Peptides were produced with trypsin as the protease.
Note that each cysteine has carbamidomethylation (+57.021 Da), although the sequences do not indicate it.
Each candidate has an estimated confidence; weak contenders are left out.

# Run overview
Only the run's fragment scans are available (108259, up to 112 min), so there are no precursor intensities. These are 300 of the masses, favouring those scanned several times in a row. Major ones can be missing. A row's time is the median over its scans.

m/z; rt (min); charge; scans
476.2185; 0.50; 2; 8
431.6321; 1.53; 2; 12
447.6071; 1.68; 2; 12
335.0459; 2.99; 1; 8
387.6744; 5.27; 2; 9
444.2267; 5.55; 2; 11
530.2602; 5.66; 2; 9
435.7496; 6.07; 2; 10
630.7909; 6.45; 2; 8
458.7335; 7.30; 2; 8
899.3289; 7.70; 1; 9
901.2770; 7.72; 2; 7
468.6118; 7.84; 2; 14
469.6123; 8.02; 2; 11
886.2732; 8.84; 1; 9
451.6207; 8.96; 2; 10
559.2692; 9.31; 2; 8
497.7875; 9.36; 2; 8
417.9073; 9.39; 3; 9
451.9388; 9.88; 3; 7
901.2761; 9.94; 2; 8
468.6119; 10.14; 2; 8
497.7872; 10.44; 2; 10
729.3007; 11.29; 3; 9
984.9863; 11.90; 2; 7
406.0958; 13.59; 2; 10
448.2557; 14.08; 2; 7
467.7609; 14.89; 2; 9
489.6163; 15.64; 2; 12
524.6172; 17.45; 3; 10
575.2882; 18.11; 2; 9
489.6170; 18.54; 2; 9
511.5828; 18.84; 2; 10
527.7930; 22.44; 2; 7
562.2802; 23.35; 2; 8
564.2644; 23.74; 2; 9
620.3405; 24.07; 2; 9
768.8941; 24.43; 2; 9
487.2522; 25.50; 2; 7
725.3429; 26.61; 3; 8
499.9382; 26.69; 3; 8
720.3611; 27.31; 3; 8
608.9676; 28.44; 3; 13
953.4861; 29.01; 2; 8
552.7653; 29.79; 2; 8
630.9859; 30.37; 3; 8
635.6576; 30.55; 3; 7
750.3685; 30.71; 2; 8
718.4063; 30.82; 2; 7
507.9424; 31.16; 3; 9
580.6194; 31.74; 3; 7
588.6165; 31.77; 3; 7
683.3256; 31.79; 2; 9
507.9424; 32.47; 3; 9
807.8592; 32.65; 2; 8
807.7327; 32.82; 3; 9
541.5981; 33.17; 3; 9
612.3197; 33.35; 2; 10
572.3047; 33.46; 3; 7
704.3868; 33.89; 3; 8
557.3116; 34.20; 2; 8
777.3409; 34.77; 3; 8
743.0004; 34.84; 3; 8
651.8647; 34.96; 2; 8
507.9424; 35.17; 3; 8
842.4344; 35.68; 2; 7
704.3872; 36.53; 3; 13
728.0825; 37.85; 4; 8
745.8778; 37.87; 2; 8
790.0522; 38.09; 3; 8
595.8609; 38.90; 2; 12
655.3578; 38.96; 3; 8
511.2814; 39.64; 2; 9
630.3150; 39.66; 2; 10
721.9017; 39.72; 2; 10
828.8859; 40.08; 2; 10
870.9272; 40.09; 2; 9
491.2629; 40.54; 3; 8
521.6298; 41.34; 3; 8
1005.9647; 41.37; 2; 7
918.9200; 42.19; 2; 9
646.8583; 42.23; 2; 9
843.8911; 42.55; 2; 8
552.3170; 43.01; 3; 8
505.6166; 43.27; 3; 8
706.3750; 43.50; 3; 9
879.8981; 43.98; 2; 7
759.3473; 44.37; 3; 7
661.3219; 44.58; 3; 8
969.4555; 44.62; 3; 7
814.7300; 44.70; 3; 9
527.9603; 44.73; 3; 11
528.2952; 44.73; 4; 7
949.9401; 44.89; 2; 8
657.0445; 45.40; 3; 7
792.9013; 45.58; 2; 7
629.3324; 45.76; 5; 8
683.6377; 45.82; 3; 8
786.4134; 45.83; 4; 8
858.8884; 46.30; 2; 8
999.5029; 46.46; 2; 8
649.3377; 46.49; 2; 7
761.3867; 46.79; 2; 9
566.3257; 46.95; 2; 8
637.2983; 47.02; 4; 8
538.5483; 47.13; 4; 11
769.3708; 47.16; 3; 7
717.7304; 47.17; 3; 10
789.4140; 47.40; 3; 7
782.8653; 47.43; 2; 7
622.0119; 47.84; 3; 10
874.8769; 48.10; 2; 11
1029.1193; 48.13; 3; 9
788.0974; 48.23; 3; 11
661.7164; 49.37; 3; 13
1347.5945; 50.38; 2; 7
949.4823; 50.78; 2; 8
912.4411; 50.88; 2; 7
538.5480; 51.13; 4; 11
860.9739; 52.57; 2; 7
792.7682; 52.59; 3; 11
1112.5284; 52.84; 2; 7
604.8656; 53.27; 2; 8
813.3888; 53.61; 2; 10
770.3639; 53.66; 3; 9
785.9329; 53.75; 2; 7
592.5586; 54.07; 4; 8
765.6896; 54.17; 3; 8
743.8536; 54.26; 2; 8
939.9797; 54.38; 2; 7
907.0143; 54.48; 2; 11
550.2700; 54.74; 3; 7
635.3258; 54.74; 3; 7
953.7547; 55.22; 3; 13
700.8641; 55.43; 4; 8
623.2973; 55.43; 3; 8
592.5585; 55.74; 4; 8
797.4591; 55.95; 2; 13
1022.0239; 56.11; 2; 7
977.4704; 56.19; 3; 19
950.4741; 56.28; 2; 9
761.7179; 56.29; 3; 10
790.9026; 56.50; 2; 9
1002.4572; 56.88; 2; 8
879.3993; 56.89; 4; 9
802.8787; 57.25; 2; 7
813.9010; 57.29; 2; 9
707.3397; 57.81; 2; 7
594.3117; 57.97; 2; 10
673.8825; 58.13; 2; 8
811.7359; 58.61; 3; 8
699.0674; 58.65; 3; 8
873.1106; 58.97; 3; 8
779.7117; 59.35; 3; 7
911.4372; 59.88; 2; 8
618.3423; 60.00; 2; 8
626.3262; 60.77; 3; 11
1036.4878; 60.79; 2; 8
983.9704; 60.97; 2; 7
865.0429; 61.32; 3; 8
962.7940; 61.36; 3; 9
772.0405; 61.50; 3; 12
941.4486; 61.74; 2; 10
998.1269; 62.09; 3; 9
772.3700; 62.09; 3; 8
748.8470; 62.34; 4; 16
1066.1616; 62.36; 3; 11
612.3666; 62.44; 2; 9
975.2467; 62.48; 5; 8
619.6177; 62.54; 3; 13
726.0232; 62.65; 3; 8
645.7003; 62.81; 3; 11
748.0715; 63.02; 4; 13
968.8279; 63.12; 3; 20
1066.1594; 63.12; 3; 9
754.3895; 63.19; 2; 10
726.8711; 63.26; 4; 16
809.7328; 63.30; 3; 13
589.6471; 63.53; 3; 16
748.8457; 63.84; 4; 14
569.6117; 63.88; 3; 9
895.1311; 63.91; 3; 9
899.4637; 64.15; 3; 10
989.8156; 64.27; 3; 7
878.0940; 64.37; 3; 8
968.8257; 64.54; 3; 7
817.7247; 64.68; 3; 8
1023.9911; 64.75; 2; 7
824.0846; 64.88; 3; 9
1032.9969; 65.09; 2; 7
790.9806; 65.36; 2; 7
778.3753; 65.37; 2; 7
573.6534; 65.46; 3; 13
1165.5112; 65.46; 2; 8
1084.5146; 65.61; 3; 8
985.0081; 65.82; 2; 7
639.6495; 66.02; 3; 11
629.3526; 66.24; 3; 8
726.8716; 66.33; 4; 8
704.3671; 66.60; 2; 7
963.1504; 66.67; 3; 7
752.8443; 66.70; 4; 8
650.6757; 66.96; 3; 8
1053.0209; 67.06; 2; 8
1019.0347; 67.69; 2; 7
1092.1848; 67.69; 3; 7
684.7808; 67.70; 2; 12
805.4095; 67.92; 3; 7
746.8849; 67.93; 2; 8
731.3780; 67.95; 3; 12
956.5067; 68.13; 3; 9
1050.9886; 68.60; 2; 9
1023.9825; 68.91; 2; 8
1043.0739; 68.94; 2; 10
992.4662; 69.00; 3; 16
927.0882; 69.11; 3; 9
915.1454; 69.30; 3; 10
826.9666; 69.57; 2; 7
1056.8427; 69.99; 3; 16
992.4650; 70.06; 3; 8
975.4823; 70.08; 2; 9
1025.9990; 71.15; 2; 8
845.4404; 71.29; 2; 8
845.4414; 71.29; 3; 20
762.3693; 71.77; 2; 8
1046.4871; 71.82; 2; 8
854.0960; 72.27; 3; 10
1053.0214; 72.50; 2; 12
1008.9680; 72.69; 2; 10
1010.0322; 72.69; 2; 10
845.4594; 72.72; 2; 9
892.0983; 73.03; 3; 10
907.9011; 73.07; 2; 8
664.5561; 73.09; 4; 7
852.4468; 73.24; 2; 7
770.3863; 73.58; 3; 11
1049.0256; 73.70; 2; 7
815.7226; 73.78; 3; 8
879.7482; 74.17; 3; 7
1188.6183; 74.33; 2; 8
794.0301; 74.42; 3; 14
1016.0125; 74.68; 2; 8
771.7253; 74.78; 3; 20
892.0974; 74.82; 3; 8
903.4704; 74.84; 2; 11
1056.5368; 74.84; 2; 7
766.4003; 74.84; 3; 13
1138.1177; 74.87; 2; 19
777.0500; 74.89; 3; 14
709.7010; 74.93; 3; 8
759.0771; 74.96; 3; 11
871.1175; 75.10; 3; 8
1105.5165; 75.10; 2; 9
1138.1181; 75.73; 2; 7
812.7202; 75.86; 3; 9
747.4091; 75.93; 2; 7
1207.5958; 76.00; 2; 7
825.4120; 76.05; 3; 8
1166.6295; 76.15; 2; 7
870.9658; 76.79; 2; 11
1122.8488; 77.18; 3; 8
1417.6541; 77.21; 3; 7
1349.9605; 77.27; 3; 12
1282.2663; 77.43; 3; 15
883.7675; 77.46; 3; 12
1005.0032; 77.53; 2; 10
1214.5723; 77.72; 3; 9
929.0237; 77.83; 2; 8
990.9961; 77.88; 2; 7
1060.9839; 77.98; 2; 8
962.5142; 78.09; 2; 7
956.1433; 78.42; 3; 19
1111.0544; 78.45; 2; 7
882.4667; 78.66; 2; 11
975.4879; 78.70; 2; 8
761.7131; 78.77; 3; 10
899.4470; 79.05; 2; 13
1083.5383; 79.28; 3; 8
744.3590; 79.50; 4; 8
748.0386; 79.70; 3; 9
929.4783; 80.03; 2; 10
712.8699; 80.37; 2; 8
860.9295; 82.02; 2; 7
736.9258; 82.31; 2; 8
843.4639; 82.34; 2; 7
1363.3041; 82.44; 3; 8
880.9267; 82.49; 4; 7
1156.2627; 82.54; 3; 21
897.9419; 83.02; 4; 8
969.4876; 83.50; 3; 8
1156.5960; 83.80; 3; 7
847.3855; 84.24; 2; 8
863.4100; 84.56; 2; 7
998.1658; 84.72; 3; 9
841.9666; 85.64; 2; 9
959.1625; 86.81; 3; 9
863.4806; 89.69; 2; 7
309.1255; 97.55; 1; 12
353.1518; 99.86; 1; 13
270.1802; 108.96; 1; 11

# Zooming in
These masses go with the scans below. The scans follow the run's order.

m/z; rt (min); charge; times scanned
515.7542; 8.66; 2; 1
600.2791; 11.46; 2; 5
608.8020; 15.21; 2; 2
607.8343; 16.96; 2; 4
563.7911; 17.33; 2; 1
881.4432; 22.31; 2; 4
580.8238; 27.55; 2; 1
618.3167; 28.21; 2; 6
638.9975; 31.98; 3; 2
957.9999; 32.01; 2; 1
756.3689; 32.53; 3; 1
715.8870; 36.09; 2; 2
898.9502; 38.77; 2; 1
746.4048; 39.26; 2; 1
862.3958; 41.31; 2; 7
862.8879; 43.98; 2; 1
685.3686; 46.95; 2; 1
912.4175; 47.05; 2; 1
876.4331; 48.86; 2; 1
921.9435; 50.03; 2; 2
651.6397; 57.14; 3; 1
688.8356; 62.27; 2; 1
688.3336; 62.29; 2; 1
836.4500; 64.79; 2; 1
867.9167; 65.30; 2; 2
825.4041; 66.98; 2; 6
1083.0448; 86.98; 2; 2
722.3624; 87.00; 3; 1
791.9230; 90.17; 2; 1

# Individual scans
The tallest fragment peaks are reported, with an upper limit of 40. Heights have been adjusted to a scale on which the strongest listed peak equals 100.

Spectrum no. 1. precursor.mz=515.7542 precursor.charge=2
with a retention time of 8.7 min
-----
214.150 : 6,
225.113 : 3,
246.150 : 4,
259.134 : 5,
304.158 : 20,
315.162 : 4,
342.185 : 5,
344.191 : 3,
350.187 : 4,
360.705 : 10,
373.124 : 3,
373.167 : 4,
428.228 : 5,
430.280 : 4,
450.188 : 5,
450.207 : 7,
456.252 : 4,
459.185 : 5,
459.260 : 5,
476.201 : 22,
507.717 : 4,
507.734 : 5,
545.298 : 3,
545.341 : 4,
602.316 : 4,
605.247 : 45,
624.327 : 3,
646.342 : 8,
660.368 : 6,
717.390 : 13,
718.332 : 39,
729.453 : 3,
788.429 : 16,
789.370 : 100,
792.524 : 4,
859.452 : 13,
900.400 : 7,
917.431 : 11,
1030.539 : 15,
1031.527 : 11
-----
Identified fragments: 214.150: a(2), 304.158: y(2), 450.207: y(8)-H2O²⁺, 459.185: y(4)-NH3, 476.201: y(4), 605.247: y(5), 718.332: y(6), 789.370: y(7), 900.400: y(8)-NH3, 917.431: y(8)
Possible sequences: {"IQAIEGDER": 0.98}

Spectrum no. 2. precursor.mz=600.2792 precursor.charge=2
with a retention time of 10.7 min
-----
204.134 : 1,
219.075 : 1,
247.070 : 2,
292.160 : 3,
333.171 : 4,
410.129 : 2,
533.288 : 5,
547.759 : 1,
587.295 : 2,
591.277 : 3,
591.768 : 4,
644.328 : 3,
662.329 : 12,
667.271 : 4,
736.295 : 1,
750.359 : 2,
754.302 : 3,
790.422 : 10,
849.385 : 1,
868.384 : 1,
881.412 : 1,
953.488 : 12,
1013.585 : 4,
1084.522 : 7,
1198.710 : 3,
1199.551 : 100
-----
Identified fragments: 204.134: y(2), 219.075: a(2), 247.070: b(2), 333.171: y(3), 410.129: b(3), 533.288: y(5), 591.277: precursor-H2O²⁺, 591.768: precursor-NH3²⁺, 644.328: y(6)-H2O, 662.329: y(6), 667.271: b(5), 736.295: b(6)-H2O, 754.302: b(6), 790.422: y(7), 849.385: b(7)-H2O, 953.488: y(8), 1084.522: y(9), 1199.551: precursor
Possible sequences: {"DMYKESIEGK": 0.99}

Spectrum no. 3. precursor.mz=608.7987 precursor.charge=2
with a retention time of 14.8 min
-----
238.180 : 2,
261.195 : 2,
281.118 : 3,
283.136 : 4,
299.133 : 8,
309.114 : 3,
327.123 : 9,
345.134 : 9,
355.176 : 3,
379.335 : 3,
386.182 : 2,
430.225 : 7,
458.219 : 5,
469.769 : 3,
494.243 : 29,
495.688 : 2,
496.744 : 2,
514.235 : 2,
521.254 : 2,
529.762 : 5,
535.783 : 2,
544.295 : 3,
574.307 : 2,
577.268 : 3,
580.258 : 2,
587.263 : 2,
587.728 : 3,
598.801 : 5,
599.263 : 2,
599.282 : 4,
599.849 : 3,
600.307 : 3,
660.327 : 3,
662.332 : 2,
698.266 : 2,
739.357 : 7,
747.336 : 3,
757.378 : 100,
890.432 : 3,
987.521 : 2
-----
Identified fragments: none
Possible sequences: no reliable match

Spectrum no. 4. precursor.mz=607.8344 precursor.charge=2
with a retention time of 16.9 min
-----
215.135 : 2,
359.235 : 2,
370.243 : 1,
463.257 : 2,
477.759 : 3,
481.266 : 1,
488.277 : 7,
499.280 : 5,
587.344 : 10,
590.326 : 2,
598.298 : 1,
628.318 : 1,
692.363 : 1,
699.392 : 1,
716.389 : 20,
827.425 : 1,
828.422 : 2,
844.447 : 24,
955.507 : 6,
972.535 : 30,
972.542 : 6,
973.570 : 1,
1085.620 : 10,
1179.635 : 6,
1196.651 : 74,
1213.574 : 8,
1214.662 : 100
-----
Identified fragments: 215.135: a(2), 359.235: y(3), 370.243: int(IKQ), 477.759: y(8)-H2O²⁺, 481.266: b(4)-H2O, 488.277: y(4), 499.280: b(4), 587.344: y(5), 628.318: b(5), 716.389: y(6), 827.425: y(7)-NH3, 844.447: y(7), 955.507: y(8)-NH3, 972.542: y(8), 1085.620: y(9), 1214.662: precursor
Possible sequences: {"EIKQEVEALR": 0.99}

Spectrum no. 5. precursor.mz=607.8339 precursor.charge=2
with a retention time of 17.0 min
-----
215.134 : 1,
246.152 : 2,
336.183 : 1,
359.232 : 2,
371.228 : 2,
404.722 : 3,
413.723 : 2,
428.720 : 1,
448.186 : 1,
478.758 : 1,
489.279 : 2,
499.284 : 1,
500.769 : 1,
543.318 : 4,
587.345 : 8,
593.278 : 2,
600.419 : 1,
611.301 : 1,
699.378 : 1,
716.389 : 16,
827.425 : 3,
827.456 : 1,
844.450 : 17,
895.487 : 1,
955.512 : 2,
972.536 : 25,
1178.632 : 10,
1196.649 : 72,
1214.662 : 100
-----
Same precursor as scan 4 and at about the same time. The peaks in common include that scan's b(4), y(3), y(5), y(6), y(7) and y(8).
Identified fragments: 215.134: a(2), 359.232: y(3), 371.228: b(3), 413.723: y(7)-H2O²⁺, 428.720: b(7)²⁺, 499.284: b(4), 543.318: y(9)²⁺, 587.345: y(5), 611.301: b(5)-NH3, 699.378: y(6)-NH3, 716.389: y(6), 827.425: y(7)-NH3, 844.450: y(7), 955.512: y(8)-NH3, 972.536: y(8), 1214.662: precursor
Possible sequences: {"EIKQEVEALR": 0.99}

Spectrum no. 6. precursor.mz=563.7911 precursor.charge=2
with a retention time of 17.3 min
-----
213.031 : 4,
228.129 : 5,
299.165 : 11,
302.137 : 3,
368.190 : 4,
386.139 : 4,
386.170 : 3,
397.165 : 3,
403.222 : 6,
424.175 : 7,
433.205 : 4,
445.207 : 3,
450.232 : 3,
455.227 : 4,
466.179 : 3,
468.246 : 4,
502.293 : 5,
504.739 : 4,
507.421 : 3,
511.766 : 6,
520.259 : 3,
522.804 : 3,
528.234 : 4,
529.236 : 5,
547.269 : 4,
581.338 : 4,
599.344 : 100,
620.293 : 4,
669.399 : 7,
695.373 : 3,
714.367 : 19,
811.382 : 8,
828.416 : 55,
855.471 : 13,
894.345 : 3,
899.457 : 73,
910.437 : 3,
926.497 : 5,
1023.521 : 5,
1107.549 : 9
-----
Identified fragments: 228.129: b(2), 299.165: b(3), 403.222: y(3), 450.232: y(8)²⁺, 502.293: y(4), 528.234: b(5), 581.338: y(5)-H2O, 599.344: y(5), 714.367: y(6), 811.382: y(7)-NH3, 828.416: y(7), 899.457: y(8)
Possible sequences: {"NLANDPVVER": 0.99}

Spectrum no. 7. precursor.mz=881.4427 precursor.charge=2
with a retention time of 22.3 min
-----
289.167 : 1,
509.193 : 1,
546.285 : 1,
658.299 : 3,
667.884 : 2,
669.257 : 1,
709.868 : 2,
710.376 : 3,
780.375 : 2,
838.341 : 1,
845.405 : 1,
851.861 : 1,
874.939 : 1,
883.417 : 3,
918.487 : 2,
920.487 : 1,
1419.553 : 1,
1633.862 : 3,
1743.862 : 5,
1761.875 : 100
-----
Identified fragments: 546.285: y(5), 658.299: b(6), 709.868: y(14)²⁺, 918.487: y(9)
Possible sequences: {"EDVKDASVTATVVENGK": 0.85}

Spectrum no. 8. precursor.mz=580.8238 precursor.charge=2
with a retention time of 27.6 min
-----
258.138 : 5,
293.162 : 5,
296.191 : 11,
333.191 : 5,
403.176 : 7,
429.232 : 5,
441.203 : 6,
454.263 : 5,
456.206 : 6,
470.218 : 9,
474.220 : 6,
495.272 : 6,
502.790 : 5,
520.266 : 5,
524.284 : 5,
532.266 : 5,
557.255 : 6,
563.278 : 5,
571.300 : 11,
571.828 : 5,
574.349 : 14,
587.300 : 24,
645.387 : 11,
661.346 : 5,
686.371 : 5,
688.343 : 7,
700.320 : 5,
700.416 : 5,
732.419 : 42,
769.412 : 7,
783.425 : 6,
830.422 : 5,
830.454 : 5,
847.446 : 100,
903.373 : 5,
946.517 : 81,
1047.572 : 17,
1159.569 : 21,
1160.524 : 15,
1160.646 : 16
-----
Identified fragments: 296.191: b(3)-H2O, 429.232: b(4), 524.284: y(10)²⁺, 574.349: y(5), 587.300: b(6), 645.387: y(6), 688.343: b(7), 732.419: y(7), 783.425: b(8)-H2O, 830.422: y(8)-NH3, 847.446: y(8), 946.517: y(9), 1160.646: precursor
Possible sequences: {"ITVDSATLVNK": 0.99}

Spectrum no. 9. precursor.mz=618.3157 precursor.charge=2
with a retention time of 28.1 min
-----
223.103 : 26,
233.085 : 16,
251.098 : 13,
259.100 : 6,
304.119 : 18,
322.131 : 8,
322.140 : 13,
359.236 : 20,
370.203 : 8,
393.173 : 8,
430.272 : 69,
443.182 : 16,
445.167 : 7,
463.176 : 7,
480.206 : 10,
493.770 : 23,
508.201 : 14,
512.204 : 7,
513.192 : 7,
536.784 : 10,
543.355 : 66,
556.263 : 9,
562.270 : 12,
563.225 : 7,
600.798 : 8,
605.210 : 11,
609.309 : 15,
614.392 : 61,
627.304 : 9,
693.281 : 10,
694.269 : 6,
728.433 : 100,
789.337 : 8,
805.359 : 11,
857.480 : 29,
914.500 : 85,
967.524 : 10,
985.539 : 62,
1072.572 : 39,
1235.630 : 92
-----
Identified fragments: 223.103: a(2), 251.098: b(2), 322.140: b(3), 359.236: y(3), 370.203: int(NALA), 430.272: y(4), 480.206: a(5), 508.201: b(5), 536.784: y(11)²⁺, 543.355: y(5), 605.210: b(6)-NH3, 609.309: precursor-H2O²⁺, 614.392: y(6), 693.281: b(7), 728.433: y(7), 789.337: b(8)-NH3, 857.480: y(8), 914.500: y(9), 967.524: y(10)-H2O, 985.539: y(10), 1072.572: y(11), 1235.630: precursor
Possible sequences: {"YSAGENALAIAR": 0.99}

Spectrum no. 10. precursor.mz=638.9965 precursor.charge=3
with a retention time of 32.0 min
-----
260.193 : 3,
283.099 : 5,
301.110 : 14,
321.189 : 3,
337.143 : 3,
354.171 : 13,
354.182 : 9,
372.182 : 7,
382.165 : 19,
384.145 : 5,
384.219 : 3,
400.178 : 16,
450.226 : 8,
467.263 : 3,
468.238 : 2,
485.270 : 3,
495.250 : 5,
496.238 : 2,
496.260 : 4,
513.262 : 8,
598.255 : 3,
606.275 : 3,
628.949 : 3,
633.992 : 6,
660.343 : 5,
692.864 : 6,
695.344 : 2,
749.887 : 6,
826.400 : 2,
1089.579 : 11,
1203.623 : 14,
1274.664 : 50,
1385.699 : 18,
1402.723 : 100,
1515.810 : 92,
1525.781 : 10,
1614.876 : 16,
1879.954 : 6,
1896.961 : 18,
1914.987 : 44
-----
Identified fragments: 260.193: y(2), 283.099: b(3)-H2O, 301.110: b(3), 372.182: a(4), 382.165: b(4)-H2O, 384.219: int(GNVI), 400.178: b(4), 485.270: a(5), 495.250: b(5)-H2O, 496.238: b(5)-NH3, 513.262: b(5), 660.343: y(6), 692.864: y(13)-H2O²⁺, 695.344: b(7)-NH3, 749.887: y(14)-NH3²⁺, 826.400: b(8), 1089.579: y(10), 1203.623: y(11), 1274.664: y(12), 1385.699: y(13)-NH3, 1402.723: y(13), 1515.810: y(14), 1614.876: y(15)
Possible sequences: {"EGNVIQANPGFKPSSEIK": 0.90}

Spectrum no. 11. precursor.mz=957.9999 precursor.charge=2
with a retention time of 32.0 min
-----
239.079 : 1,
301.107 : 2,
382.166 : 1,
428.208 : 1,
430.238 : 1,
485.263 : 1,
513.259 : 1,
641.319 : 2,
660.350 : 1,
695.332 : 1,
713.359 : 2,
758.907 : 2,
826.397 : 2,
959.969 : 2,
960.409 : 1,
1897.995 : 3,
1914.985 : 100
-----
Same neutral mass as scan 10, in a different charge state and at about the same time. Recurring here: that scan's b(5), b(8) and y(6).
Identified fragments: 382.166: b(4)-H2O, 513.259: b(5), 641.319: b(6), 660.350: y(6), 695.332: b(7)-NH3, 826.397: b(8), 1914.985: precursor
Possible sequences: {"EGNVIQANPGFKPSSEIK": 0.60}

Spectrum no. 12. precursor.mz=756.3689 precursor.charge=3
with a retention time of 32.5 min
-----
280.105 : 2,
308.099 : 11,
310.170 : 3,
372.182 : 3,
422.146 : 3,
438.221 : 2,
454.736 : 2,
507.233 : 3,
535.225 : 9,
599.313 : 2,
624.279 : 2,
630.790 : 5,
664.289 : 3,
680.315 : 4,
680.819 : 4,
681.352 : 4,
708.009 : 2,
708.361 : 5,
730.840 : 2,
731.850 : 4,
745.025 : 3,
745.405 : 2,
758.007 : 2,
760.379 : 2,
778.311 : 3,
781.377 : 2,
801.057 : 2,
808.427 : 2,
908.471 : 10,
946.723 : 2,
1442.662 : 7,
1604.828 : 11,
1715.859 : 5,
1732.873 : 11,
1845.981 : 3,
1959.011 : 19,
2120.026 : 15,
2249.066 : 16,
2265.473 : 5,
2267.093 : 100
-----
Identified fragments: 280.105: a(2), 308.099: b(2), 310.170: y(2), 372.182: int(QDK), 422.146: b(3), 454.736: y(8)²⁺, 507.233: a(4), 535.225: b(4), 630.790: b(10)²⁺, 680.315: b(11)²⁺, 680.819: b(11)²⁺ isotope, 681.352: y(12)²⁺, 708.361: y(6), 730.840: b(12)²⁺, 745.405: y(13)²⁺, 778.311: b(6), 908.471: y(8), 1442.662: b(12)-H2O, 1604.828: y(14), 1715.859: y(15)-NH3, 1732.873: y(15), 1845.981: y(16), 2120.026: y(18), 2267.093: precursor
Possible sequences: {"FCNIQDKPQEVTVNGQVYK": 0.99}

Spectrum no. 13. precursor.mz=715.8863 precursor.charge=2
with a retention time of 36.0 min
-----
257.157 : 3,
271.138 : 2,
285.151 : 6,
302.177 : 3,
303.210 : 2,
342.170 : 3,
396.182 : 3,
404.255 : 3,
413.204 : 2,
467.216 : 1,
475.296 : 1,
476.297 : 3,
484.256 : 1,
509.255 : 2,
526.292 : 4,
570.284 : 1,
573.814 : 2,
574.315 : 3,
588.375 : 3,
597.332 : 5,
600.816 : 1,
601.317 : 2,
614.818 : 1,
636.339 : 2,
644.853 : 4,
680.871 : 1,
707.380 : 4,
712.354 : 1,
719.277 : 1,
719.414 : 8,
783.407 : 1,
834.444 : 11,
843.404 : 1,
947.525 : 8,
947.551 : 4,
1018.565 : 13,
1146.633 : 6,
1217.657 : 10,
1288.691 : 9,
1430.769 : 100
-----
Identified fragments: 484.256: b(4), 597.332: b(5), 707.380: precursor-NH3²⁺, 834.444: y(7), 947.525: y(8), 1018.565: y(9), 1430.769: precursor
Possible sequences: {"[+42.0106]-NQKALNALEYPK": 0.50}

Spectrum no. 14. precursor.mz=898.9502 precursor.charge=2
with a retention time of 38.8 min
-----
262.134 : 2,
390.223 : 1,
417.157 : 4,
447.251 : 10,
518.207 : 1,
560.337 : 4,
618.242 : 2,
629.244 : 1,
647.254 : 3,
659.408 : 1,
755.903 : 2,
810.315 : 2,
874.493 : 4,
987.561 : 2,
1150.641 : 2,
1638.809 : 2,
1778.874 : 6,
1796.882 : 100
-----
Identified fragments: 262.134: y(2), 417.157: b(4), 447.251: y(4), 518.207: b(5), 560.337: y(5), 629.244: b(6)-H2O, 647.254: b(6), 659.408: y(6), 810.315: b(7), 874.493: y(8), 987.561: y(9), 1150.641: y(10), 1638.809: y(14), 1796.882: precursor
Possible sequences: {"TGEETEYLNTVIGKDK": 0.99}

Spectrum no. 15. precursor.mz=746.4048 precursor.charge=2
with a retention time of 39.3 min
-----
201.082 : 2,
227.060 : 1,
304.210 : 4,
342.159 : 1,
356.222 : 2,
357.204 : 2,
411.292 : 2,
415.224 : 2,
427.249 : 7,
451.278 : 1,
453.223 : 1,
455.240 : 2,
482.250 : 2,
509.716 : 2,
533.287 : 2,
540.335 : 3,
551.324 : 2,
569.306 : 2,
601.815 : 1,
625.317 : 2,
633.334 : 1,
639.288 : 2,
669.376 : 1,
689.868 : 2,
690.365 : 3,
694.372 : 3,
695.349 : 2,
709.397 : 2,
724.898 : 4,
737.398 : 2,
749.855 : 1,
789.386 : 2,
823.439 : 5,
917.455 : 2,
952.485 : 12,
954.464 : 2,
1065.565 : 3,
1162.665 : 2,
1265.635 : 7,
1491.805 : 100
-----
Identified fragments: 427.249: b(4), 533.287: y(8)²⁺, 540.335: b(5), 669.376: b(6), 709.397: y(5), 737.398: precursor-H2O²⁺, 823.439: y(6), 952.485: y(7), 1065.565: y(8), 1491.805: precursor
Possible sequences: {"VLVDIENYRSKR": 0.90}

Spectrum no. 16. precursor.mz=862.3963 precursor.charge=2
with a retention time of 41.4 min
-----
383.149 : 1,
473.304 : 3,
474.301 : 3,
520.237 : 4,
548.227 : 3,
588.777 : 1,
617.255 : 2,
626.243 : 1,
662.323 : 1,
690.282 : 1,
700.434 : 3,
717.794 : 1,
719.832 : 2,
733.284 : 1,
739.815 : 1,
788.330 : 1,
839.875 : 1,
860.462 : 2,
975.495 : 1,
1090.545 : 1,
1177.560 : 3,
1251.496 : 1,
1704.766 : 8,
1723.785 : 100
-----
Identified fragments: 383.149: b(4)-H2O, 473.304: y(4), 520.237: a(5), 548.227: b(5), 588.777: y(10)²⁺, 617.255: b(6)-H2O, 662.323: y(11)²⁺, 700.434: y(6), 719.832: y(12)²⁺, 860.462: y(7), 975.495: y(8), 1251.496: b(11), 1723.785: precursor
Possible sequences: {"IGDDFSNDCNIQVVK": 0.90}

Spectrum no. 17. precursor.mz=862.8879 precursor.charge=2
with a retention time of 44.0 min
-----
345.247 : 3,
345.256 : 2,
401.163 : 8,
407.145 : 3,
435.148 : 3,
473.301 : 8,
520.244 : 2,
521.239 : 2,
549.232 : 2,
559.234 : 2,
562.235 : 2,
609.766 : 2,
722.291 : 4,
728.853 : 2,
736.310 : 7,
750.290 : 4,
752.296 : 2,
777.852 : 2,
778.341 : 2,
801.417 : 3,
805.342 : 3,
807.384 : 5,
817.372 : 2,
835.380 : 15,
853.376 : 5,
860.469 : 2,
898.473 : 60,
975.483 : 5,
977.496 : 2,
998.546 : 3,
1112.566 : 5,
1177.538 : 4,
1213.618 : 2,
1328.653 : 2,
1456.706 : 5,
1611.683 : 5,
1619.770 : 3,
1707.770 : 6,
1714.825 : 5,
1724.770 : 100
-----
Against scan 16, the neutral mass is about 0.98 Da heavier. Shared peaks include scan 16's y(4), y(7) and y(8).
Identified fragments: 345.247: y(3), 401.163: b(4), 473.301: y(4), 722.291: a(7), 750.290: b(7), 860.469: y(7), 975.483: y(8), 1177.538: y(10), 1611.683: y(14), 1724.770: precursor
Possible sequences: {"IGDDFSN[+0.9840]DCNIQVVK": 0.90}

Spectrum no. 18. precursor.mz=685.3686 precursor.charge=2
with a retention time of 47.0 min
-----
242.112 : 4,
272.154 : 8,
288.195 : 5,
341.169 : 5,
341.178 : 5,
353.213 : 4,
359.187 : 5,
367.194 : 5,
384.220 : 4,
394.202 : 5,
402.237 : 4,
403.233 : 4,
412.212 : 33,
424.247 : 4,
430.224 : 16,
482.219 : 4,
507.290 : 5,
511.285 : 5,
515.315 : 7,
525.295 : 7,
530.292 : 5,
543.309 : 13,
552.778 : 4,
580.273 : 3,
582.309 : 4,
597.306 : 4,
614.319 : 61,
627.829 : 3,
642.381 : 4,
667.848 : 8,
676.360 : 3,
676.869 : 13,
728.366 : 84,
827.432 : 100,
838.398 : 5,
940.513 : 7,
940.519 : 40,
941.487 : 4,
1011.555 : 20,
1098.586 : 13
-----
Identified fragments: 341.178: b(4)-H2O, 359.187: b(4), 403.233: y(3), 412.212: b(5)-H2O, 430.224: b(5), 515.315: a(6), 525.295: b(6)-H2O, 543.309: b(6), 597.306: y(5)-NH3, 614.319: y(5), 642.381: b(7), 676.360: precursor-H2O²⁺, 676.869: precursor-NH3²⁺, 728.366: y(6), 827.432: y(7), 940.519: y(8), 1011.555: y(9), 1098.586: y(10)
Possible sequences: {"GLTSAIVNPNDLR": 0.99}

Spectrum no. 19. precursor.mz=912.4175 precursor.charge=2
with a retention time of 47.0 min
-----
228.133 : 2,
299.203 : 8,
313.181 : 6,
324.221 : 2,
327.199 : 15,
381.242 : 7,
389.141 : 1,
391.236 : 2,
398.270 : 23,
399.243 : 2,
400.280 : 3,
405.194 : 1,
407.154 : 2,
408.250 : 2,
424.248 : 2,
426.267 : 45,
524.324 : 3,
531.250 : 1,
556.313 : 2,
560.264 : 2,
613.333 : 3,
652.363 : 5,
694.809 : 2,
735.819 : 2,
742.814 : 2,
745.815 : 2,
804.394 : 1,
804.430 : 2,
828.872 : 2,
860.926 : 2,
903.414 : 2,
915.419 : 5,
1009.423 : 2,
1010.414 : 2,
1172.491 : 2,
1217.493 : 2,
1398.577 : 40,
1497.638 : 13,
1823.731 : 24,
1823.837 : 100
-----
Identified fragments: 228.133: b(3), 327.199: b(4), 426.267: b(5), 531.250: y(4)-NH3, 652.363: b(7), 903.414: precursor-H2O²⁺, 1009.423: y(9), 1172.491: y(10), 1398.577: y(12), 1497.638: y(13), 1823.837: precursor
Possible sequences: {"GIGVVPEYGSSDDQWSK": 0.85}

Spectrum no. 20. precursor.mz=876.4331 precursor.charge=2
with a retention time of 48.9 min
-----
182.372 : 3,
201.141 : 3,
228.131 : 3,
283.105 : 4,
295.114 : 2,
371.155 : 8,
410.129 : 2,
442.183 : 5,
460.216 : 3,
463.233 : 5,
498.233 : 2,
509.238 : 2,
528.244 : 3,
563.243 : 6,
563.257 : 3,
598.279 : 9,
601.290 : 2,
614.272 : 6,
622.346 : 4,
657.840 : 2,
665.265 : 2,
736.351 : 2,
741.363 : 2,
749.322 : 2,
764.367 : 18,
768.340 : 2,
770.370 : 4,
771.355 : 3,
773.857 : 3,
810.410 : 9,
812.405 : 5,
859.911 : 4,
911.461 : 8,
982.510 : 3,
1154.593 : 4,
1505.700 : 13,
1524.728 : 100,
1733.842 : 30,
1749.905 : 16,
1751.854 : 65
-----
Identified fragments: 228.131: b(2), 371.155: int(PDSA), 463.233: y(4), 509.238: b(5)-H2O, 598.279: b(6), 770.370: b(8), 810.410: y(7), 812.405: y(16)²⁺, 911.461: y(8), 982.510: y(9), 1154.593: y(11), 1524.728: y(15), 1751.854: precursor
Possible sequences: {"QVPDSAATATAYLCGVK": 0.90}

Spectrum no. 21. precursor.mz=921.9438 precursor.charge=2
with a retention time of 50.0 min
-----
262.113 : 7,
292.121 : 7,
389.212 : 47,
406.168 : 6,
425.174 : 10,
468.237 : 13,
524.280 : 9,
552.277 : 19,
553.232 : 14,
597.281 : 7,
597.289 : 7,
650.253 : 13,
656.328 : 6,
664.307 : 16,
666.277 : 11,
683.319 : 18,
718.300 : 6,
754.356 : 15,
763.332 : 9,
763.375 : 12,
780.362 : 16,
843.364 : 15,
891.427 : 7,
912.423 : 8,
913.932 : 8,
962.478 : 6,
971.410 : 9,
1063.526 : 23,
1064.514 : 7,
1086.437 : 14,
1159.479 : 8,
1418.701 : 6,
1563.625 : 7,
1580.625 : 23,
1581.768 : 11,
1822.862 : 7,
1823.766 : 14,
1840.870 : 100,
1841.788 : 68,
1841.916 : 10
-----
Identified fragments: 262.113: b(2), 406.168: int(NYQ), 425.174: b(3), 553.232: b(4), 650.253: b(5)-NH3, 664.307: y(6), 763.332: b(6)-NH3, 763.375: y(7), 780.362: b(6), 891.427: y(8), 962.478: y(9), 1063.526: y(10), 1418.701: y(13), 1581.768: y(14)
Possible sequences: {"FNYQNITAQVSEDSVK": 0.99}
Probably mixed in: FLQYMADEGGMEASYK, 2+, precursor 920.39. Ions: 389.212: b(3), 552.277: b(4), 597.281: y(5), 683.319: b(5), 754.356: b(6), 971.410: y(9), 1086.437: y(10)

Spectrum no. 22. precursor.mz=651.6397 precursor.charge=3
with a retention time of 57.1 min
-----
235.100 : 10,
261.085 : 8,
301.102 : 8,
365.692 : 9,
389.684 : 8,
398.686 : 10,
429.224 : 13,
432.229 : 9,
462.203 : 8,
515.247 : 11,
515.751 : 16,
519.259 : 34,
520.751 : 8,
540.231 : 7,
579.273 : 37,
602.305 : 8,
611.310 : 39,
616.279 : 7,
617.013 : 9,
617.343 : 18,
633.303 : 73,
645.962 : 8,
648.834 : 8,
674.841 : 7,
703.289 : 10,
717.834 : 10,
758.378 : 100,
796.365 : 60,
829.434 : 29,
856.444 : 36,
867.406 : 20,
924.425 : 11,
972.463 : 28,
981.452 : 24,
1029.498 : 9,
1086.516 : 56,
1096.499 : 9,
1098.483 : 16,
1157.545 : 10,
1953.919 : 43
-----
Identified fragments: 389.684: y(6)-H2O²⁺, 398.686: y(6)²⁺, 429.224: b(7)²⁺, 432.229: y(3), 515.247: b(9)²⁺, 519.259: y(4), 540.231: y(10)-NH3²⁺, 579.273: b(11)²⁺, 611.310: b(5), 616.279: y(5)-NH3, 633.303: y(5), 645.962: precursor-NH3³⁺, 703.289: int(PEDFVD), 717.834: b(13)²⁺, 758.378: b(6), 796.365: y(6), 867.406: y(7), 924.425: y(8), 972.463: b(8), 981.452: y(9), 1029.498: b(9), 1086.516: b(10), 1157.545: b(11)
Possible sequences: {"LRPEDFVDGGAYNSAWR": 0.99}

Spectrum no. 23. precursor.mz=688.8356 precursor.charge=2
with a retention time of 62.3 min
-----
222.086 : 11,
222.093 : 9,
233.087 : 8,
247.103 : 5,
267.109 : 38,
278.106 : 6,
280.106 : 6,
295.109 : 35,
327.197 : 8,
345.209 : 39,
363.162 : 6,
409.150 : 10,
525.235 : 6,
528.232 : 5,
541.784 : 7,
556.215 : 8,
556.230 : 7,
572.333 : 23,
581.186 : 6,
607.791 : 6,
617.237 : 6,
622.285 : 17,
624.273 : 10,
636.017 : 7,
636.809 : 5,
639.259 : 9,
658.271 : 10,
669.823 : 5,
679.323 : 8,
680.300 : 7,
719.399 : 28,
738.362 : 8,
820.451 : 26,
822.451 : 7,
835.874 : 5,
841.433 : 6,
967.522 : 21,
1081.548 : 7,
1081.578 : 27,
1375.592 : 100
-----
Identified fragments: 267.109: a(2), 295.109: b(2), 327.197: y(3)-H2O, 345.209: y(3), 363.162: int(NFT), 409.150: b(3), 556.215: b(4), 572.333: y(5), 639.259: b(5)-H2O, 679.323: precursor-H2O²⁺, 719.399: y(6), 820.451: y(7), 967.522: y(8), 1081.578: y(9)
Possible sequences: {"MYNFTFNIPTK selected as M+1": 0.99}

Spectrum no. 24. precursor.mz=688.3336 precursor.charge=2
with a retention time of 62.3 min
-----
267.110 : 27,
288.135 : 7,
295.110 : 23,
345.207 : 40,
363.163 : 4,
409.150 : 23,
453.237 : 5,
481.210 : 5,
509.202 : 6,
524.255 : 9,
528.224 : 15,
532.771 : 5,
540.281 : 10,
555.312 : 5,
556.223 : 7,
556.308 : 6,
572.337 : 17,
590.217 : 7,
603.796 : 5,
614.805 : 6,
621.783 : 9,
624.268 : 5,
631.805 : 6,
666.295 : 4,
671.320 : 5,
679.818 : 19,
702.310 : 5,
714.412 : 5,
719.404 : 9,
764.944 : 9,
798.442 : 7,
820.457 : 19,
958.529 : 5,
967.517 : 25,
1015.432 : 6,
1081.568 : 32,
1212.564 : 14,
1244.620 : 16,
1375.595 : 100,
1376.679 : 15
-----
Identified fragments: 267.110: a(2), 295.110: b(2), 345.207: y(3), 363.163: int(NFT), 409.150: b(3), 528.224: a(4), 532.771: y(9)-NH3²⁺, 555.312: y(5)-NH3, 556.223: b(4), 572.337: y(5), 679.818: precursor-NH3²⁺, 719.404: y(6), 820.457: y(7), 967.517: y(8), 1081.568: y(9), 1244.620: y(10)
Possible sequences: {"MYNFTFNIPTK": 0.99}

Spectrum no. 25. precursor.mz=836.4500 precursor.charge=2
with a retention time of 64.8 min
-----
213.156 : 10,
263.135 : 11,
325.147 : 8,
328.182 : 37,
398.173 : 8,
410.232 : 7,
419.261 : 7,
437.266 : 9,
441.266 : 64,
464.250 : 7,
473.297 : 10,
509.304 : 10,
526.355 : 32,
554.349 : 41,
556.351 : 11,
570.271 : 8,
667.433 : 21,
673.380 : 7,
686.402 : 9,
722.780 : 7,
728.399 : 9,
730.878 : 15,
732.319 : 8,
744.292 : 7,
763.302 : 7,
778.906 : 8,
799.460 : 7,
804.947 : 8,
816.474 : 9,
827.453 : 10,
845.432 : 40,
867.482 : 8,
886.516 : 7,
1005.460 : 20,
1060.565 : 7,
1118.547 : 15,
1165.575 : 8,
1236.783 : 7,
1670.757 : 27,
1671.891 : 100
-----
Identified fragments: 328.182: b(3), 441.266: b(4), 526.355: a(5), 554.349: b(5), 667.433: b(6), 827.453: b(7), 845.432: y(9), 1005.460: y(10), 1118.547: y(11), 1671.891: precursor
Possible sequences: {"IDVLIICGGSATDLPK": 0.90}

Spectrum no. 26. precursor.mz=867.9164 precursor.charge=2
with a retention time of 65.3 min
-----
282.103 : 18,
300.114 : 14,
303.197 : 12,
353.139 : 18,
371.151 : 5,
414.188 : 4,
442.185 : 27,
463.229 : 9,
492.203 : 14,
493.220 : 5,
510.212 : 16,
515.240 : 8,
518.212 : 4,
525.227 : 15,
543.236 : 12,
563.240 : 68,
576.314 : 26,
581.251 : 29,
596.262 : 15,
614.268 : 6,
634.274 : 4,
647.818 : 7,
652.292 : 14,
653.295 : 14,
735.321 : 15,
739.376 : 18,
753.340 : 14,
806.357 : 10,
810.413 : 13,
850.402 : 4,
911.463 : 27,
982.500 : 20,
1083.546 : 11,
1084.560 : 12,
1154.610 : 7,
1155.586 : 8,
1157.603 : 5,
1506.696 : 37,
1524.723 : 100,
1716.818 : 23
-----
Against scan 20, this peptide measures about 17.03 Da lighter. Shared peaks include that scan's y(4), y(7), y(8), y(9) and y(15). Shifted by that mass: that scan's b(6) to 581.251, b(8) to 753.340.
Identified fragments: 303.197: y(3), 371.151: int(PDSA), 463.229: y(4), 492.203: b(5)-H2O, 510.212: b(5), 543.236: int(PDSAAT), 563.240: b(6)-H2O, 576.314: y(5), 581.251: b(6), 634.274: b(7)-H2O, 647.818: y(13)-H2O²⁺, 652.292: b(7), 735.321: b(8)-H2O, 739.376: y(6), 753.340: b(8), 806.357: b(9)-H2O, 810.413: y(7), 911.463: y(8), 982.500: y(9), 1083.546: y(10), 1506.696: y(15)-H2O, 1524.723: y(15)
Possible sequences: {"[-17.0265]-QVPDSAATATAYLCGVK": 0.99}

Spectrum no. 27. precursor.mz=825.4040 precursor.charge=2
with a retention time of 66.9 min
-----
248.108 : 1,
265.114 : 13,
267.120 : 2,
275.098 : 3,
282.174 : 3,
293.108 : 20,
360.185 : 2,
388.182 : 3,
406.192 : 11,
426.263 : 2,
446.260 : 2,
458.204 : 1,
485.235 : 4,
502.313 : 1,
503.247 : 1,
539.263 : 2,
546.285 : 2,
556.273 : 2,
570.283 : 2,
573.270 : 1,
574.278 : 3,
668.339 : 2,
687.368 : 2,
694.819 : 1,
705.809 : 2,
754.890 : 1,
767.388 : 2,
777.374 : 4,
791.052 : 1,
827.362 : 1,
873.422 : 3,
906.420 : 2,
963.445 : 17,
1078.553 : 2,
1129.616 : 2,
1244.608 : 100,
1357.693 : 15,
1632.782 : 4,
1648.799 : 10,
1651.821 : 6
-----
Identified fragments: 265.114: a(2), 275.098: b(2)-H2O, 293.108: b(2), 388.182: b(3)-H2O, 406.192: b(3), 485.235: b(4)-H2O, 503.247: b(4), 546.285: a(5), 556.273: b(5)-H2O, 574.278: b(5), 687.368: b(6), 777.374: y(7), 873.422: b(8), 906.420: y(8), 963.445: y(9), 1244.608: y(12), 1357.693: y(13)
Possible sequences: {"EYIPAIGEGIEEAMK": 0.99}

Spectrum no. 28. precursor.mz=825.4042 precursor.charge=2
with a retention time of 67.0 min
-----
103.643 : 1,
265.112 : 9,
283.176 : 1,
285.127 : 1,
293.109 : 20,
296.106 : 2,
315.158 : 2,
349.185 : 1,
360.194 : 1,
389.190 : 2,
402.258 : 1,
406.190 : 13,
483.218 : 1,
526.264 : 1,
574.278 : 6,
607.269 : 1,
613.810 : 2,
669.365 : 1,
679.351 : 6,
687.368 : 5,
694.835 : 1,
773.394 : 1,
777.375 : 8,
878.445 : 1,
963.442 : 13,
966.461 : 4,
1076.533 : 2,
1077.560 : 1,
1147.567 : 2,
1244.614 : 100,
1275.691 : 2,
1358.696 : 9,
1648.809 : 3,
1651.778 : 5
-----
The same precursor as scan 27 and at about the same time. The peaks in common include that scan's b(2), b(3), b(5), b(6), y(7), y(9) and y(12).
Identified fragments: 265.112: a(2), 293.109: b(2), 349.185: y(3), 389.190: y(7)²⁺, 406.190: b(3), 574.278: b(5), 607.269: y(5), 613.810: y(12)-H2O²⁺, 669.365: b(6)-H2O, 679.351: y(13)²⁺, 687.368: b(6), 777.375: y(7), 963.442: y(9), 1076.533: y(10), 1147.567: y(11), 1244.614: y(12)
Possible sequences: {"EYIPAIGEGIEEAMK": 0.99}

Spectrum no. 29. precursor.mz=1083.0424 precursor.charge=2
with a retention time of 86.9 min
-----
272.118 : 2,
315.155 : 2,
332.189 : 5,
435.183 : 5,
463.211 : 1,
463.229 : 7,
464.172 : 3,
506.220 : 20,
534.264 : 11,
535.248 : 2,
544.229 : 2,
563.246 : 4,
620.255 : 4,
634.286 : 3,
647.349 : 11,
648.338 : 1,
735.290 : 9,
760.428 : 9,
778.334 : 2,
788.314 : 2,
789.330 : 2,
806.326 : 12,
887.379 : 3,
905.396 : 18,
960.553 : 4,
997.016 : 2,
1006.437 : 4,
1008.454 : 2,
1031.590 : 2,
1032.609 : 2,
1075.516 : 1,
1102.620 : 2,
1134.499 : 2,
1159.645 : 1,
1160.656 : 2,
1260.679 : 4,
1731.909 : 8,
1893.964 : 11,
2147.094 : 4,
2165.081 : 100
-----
Identified fragments: 272.118: b(3), 332.189: y(4), 435.183: b(4), 463.229: y(5), 506.220: b(5), 534.264: y(6), 535.248: a(6), 563.246: b(6), 620.255: b(7), 647.349: y(7), 735.290: b(8), 760.428: y(8), 778.334: a(9), 788.314: b(9)-H2O, 806.326: b(9), 887.379: b(10)-H2O, 905.396: b(10), 960.553: y(10), 997.016: y(22)²⁺, 1006.437: b(11), 1031.590: y(11), 1102.620: y(12), 1134.499: b(13), 1159.645: y(13), 1260.679: y(14), 1893.964: y(21), 2165.081: precursor
Possible sequences: {"DGVYAGGDAVTGAATVILAMGAGK": 0.99}

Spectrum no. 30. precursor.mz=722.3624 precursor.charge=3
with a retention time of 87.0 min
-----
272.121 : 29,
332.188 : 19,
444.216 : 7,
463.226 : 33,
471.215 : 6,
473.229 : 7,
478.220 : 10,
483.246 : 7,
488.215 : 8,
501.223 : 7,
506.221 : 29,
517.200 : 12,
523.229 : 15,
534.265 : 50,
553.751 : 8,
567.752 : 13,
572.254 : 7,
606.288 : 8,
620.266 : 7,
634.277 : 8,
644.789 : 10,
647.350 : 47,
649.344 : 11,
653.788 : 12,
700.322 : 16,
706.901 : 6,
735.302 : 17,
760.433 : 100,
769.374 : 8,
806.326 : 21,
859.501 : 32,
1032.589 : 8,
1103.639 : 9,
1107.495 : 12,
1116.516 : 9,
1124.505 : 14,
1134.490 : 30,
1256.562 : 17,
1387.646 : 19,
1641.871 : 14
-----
Same neutral mass as scan 29, at another charge and at about the same time. Shared peaks include that scan's b(8), b(9), b(13), y(4), y(5), y(6), y(7) and y(8).
Identified fragments: 272.121: b(3), 332.188: y(4), 463.226: y(5), 488.215: b(5)-H2O, 506.221: b(5), 534.265: y(6), 620.266: b(7), 647.350: y(7), 706.901: y(16)-H2O²⁺, 735.302: b(8), 760.433: y(8), 806.326: b(9), 859.501: y(9), 1134.490: b(13), 1387.646: b(16)-H2O, 1641.871: y(19)-H2O
Possible sequences: {"DGVYAGGDAVTGAATVILAMGAGK": 0.99}

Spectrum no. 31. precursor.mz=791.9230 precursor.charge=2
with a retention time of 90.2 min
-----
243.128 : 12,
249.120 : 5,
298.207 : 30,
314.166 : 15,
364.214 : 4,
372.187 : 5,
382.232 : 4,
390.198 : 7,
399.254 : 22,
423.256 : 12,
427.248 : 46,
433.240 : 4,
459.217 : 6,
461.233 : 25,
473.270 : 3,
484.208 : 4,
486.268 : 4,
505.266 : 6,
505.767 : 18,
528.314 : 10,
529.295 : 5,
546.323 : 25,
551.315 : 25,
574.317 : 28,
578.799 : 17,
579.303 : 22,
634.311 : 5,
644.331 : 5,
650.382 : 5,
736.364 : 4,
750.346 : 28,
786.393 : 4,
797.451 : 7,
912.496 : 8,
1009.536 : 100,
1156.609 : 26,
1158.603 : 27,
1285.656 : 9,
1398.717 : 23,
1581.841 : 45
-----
Identified fragments: 298.207: b(3), 314.166: int(ALE), 372.187: int(LEF-H2O), 390.198: int(LEF), 399.254: a(4), 423.256: y(3), 427.248: b(4), 459.217: int(PDFV), 461.233: int(ALEF), 505.266: y(8)²⁺, 546.323: a(5), 551.315: y(4), 574.317: b(5), 578.799: y(9)²⁺, 579.303: y(9)²⁺ isotope, 634.311: y(10)-H2O²⁺, 650.382: y(5), 786.393: b(7), 797.451: y(6), 1009.536: y(8), 1156.609: y(9), 1285.656: y(10), 1398.717: y(11)
Possible sequences: {"LALEFPDFVQYIK": 0.99}

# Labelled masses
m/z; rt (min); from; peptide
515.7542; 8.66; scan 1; IQAIEGDER
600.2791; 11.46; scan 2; DMYKESIEGK
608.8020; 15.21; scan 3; unlabelled
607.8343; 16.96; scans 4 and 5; EIKQEVEALR
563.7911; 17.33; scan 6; NLANDPVVER
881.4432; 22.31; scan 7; EDVKDASVTATVVENGK
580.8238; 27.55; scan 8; ITVDSATLVNK
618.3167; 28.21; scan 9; YSAGENALAIAR
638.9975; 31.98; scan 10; EGNVIQANPGFKPSSEIK
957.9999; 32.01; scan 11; EGNVIQANPGFKPSSEIK (uncertain)
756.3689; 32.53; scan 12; FCNIQDKPQEVTVNGQVYK
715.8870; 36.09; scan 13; [+42.0106]-NQKALNALEYPK (uncertain)
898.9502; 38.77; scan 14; TGEETEYLNTVIGKDK
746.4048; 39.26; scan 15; VLVDIENYRSKR
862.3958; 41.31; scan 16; IGDDFSNDCNIQVVK
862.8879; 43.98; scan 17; IGDDFSN[+0.9840]DCNIQVVK
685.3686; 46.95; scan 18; GLTSAIVNPNDLR
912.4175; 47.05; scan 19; GIGVVPEYGSSDDQWSK
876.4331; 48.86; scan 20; QVPDSAATATAYLCGVK
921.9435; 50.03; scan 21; FNYQNITAQVSEDSVK
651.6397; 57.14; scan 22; LRPEDFVDGGAYNSAWR
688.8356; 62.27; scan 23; MYNFTFNIPTK selected as M+1
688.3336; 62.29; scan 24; MYNFTFNIPTK
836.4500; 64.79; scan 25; IDVLIICGGSATDLPK
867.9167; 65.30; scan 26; [-17.0265]-QVPDSAATATAYLCGVK
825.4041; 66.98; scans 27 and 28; EYIPAIGEGIEEAMK
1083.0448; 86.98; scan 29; DGVYAGGDAVTGAATVILAMGAGK
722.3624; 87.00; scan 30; DGVYAGGDAVTGAATVILAMGAGK
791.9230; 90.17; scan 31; LALEFPDFVQYIK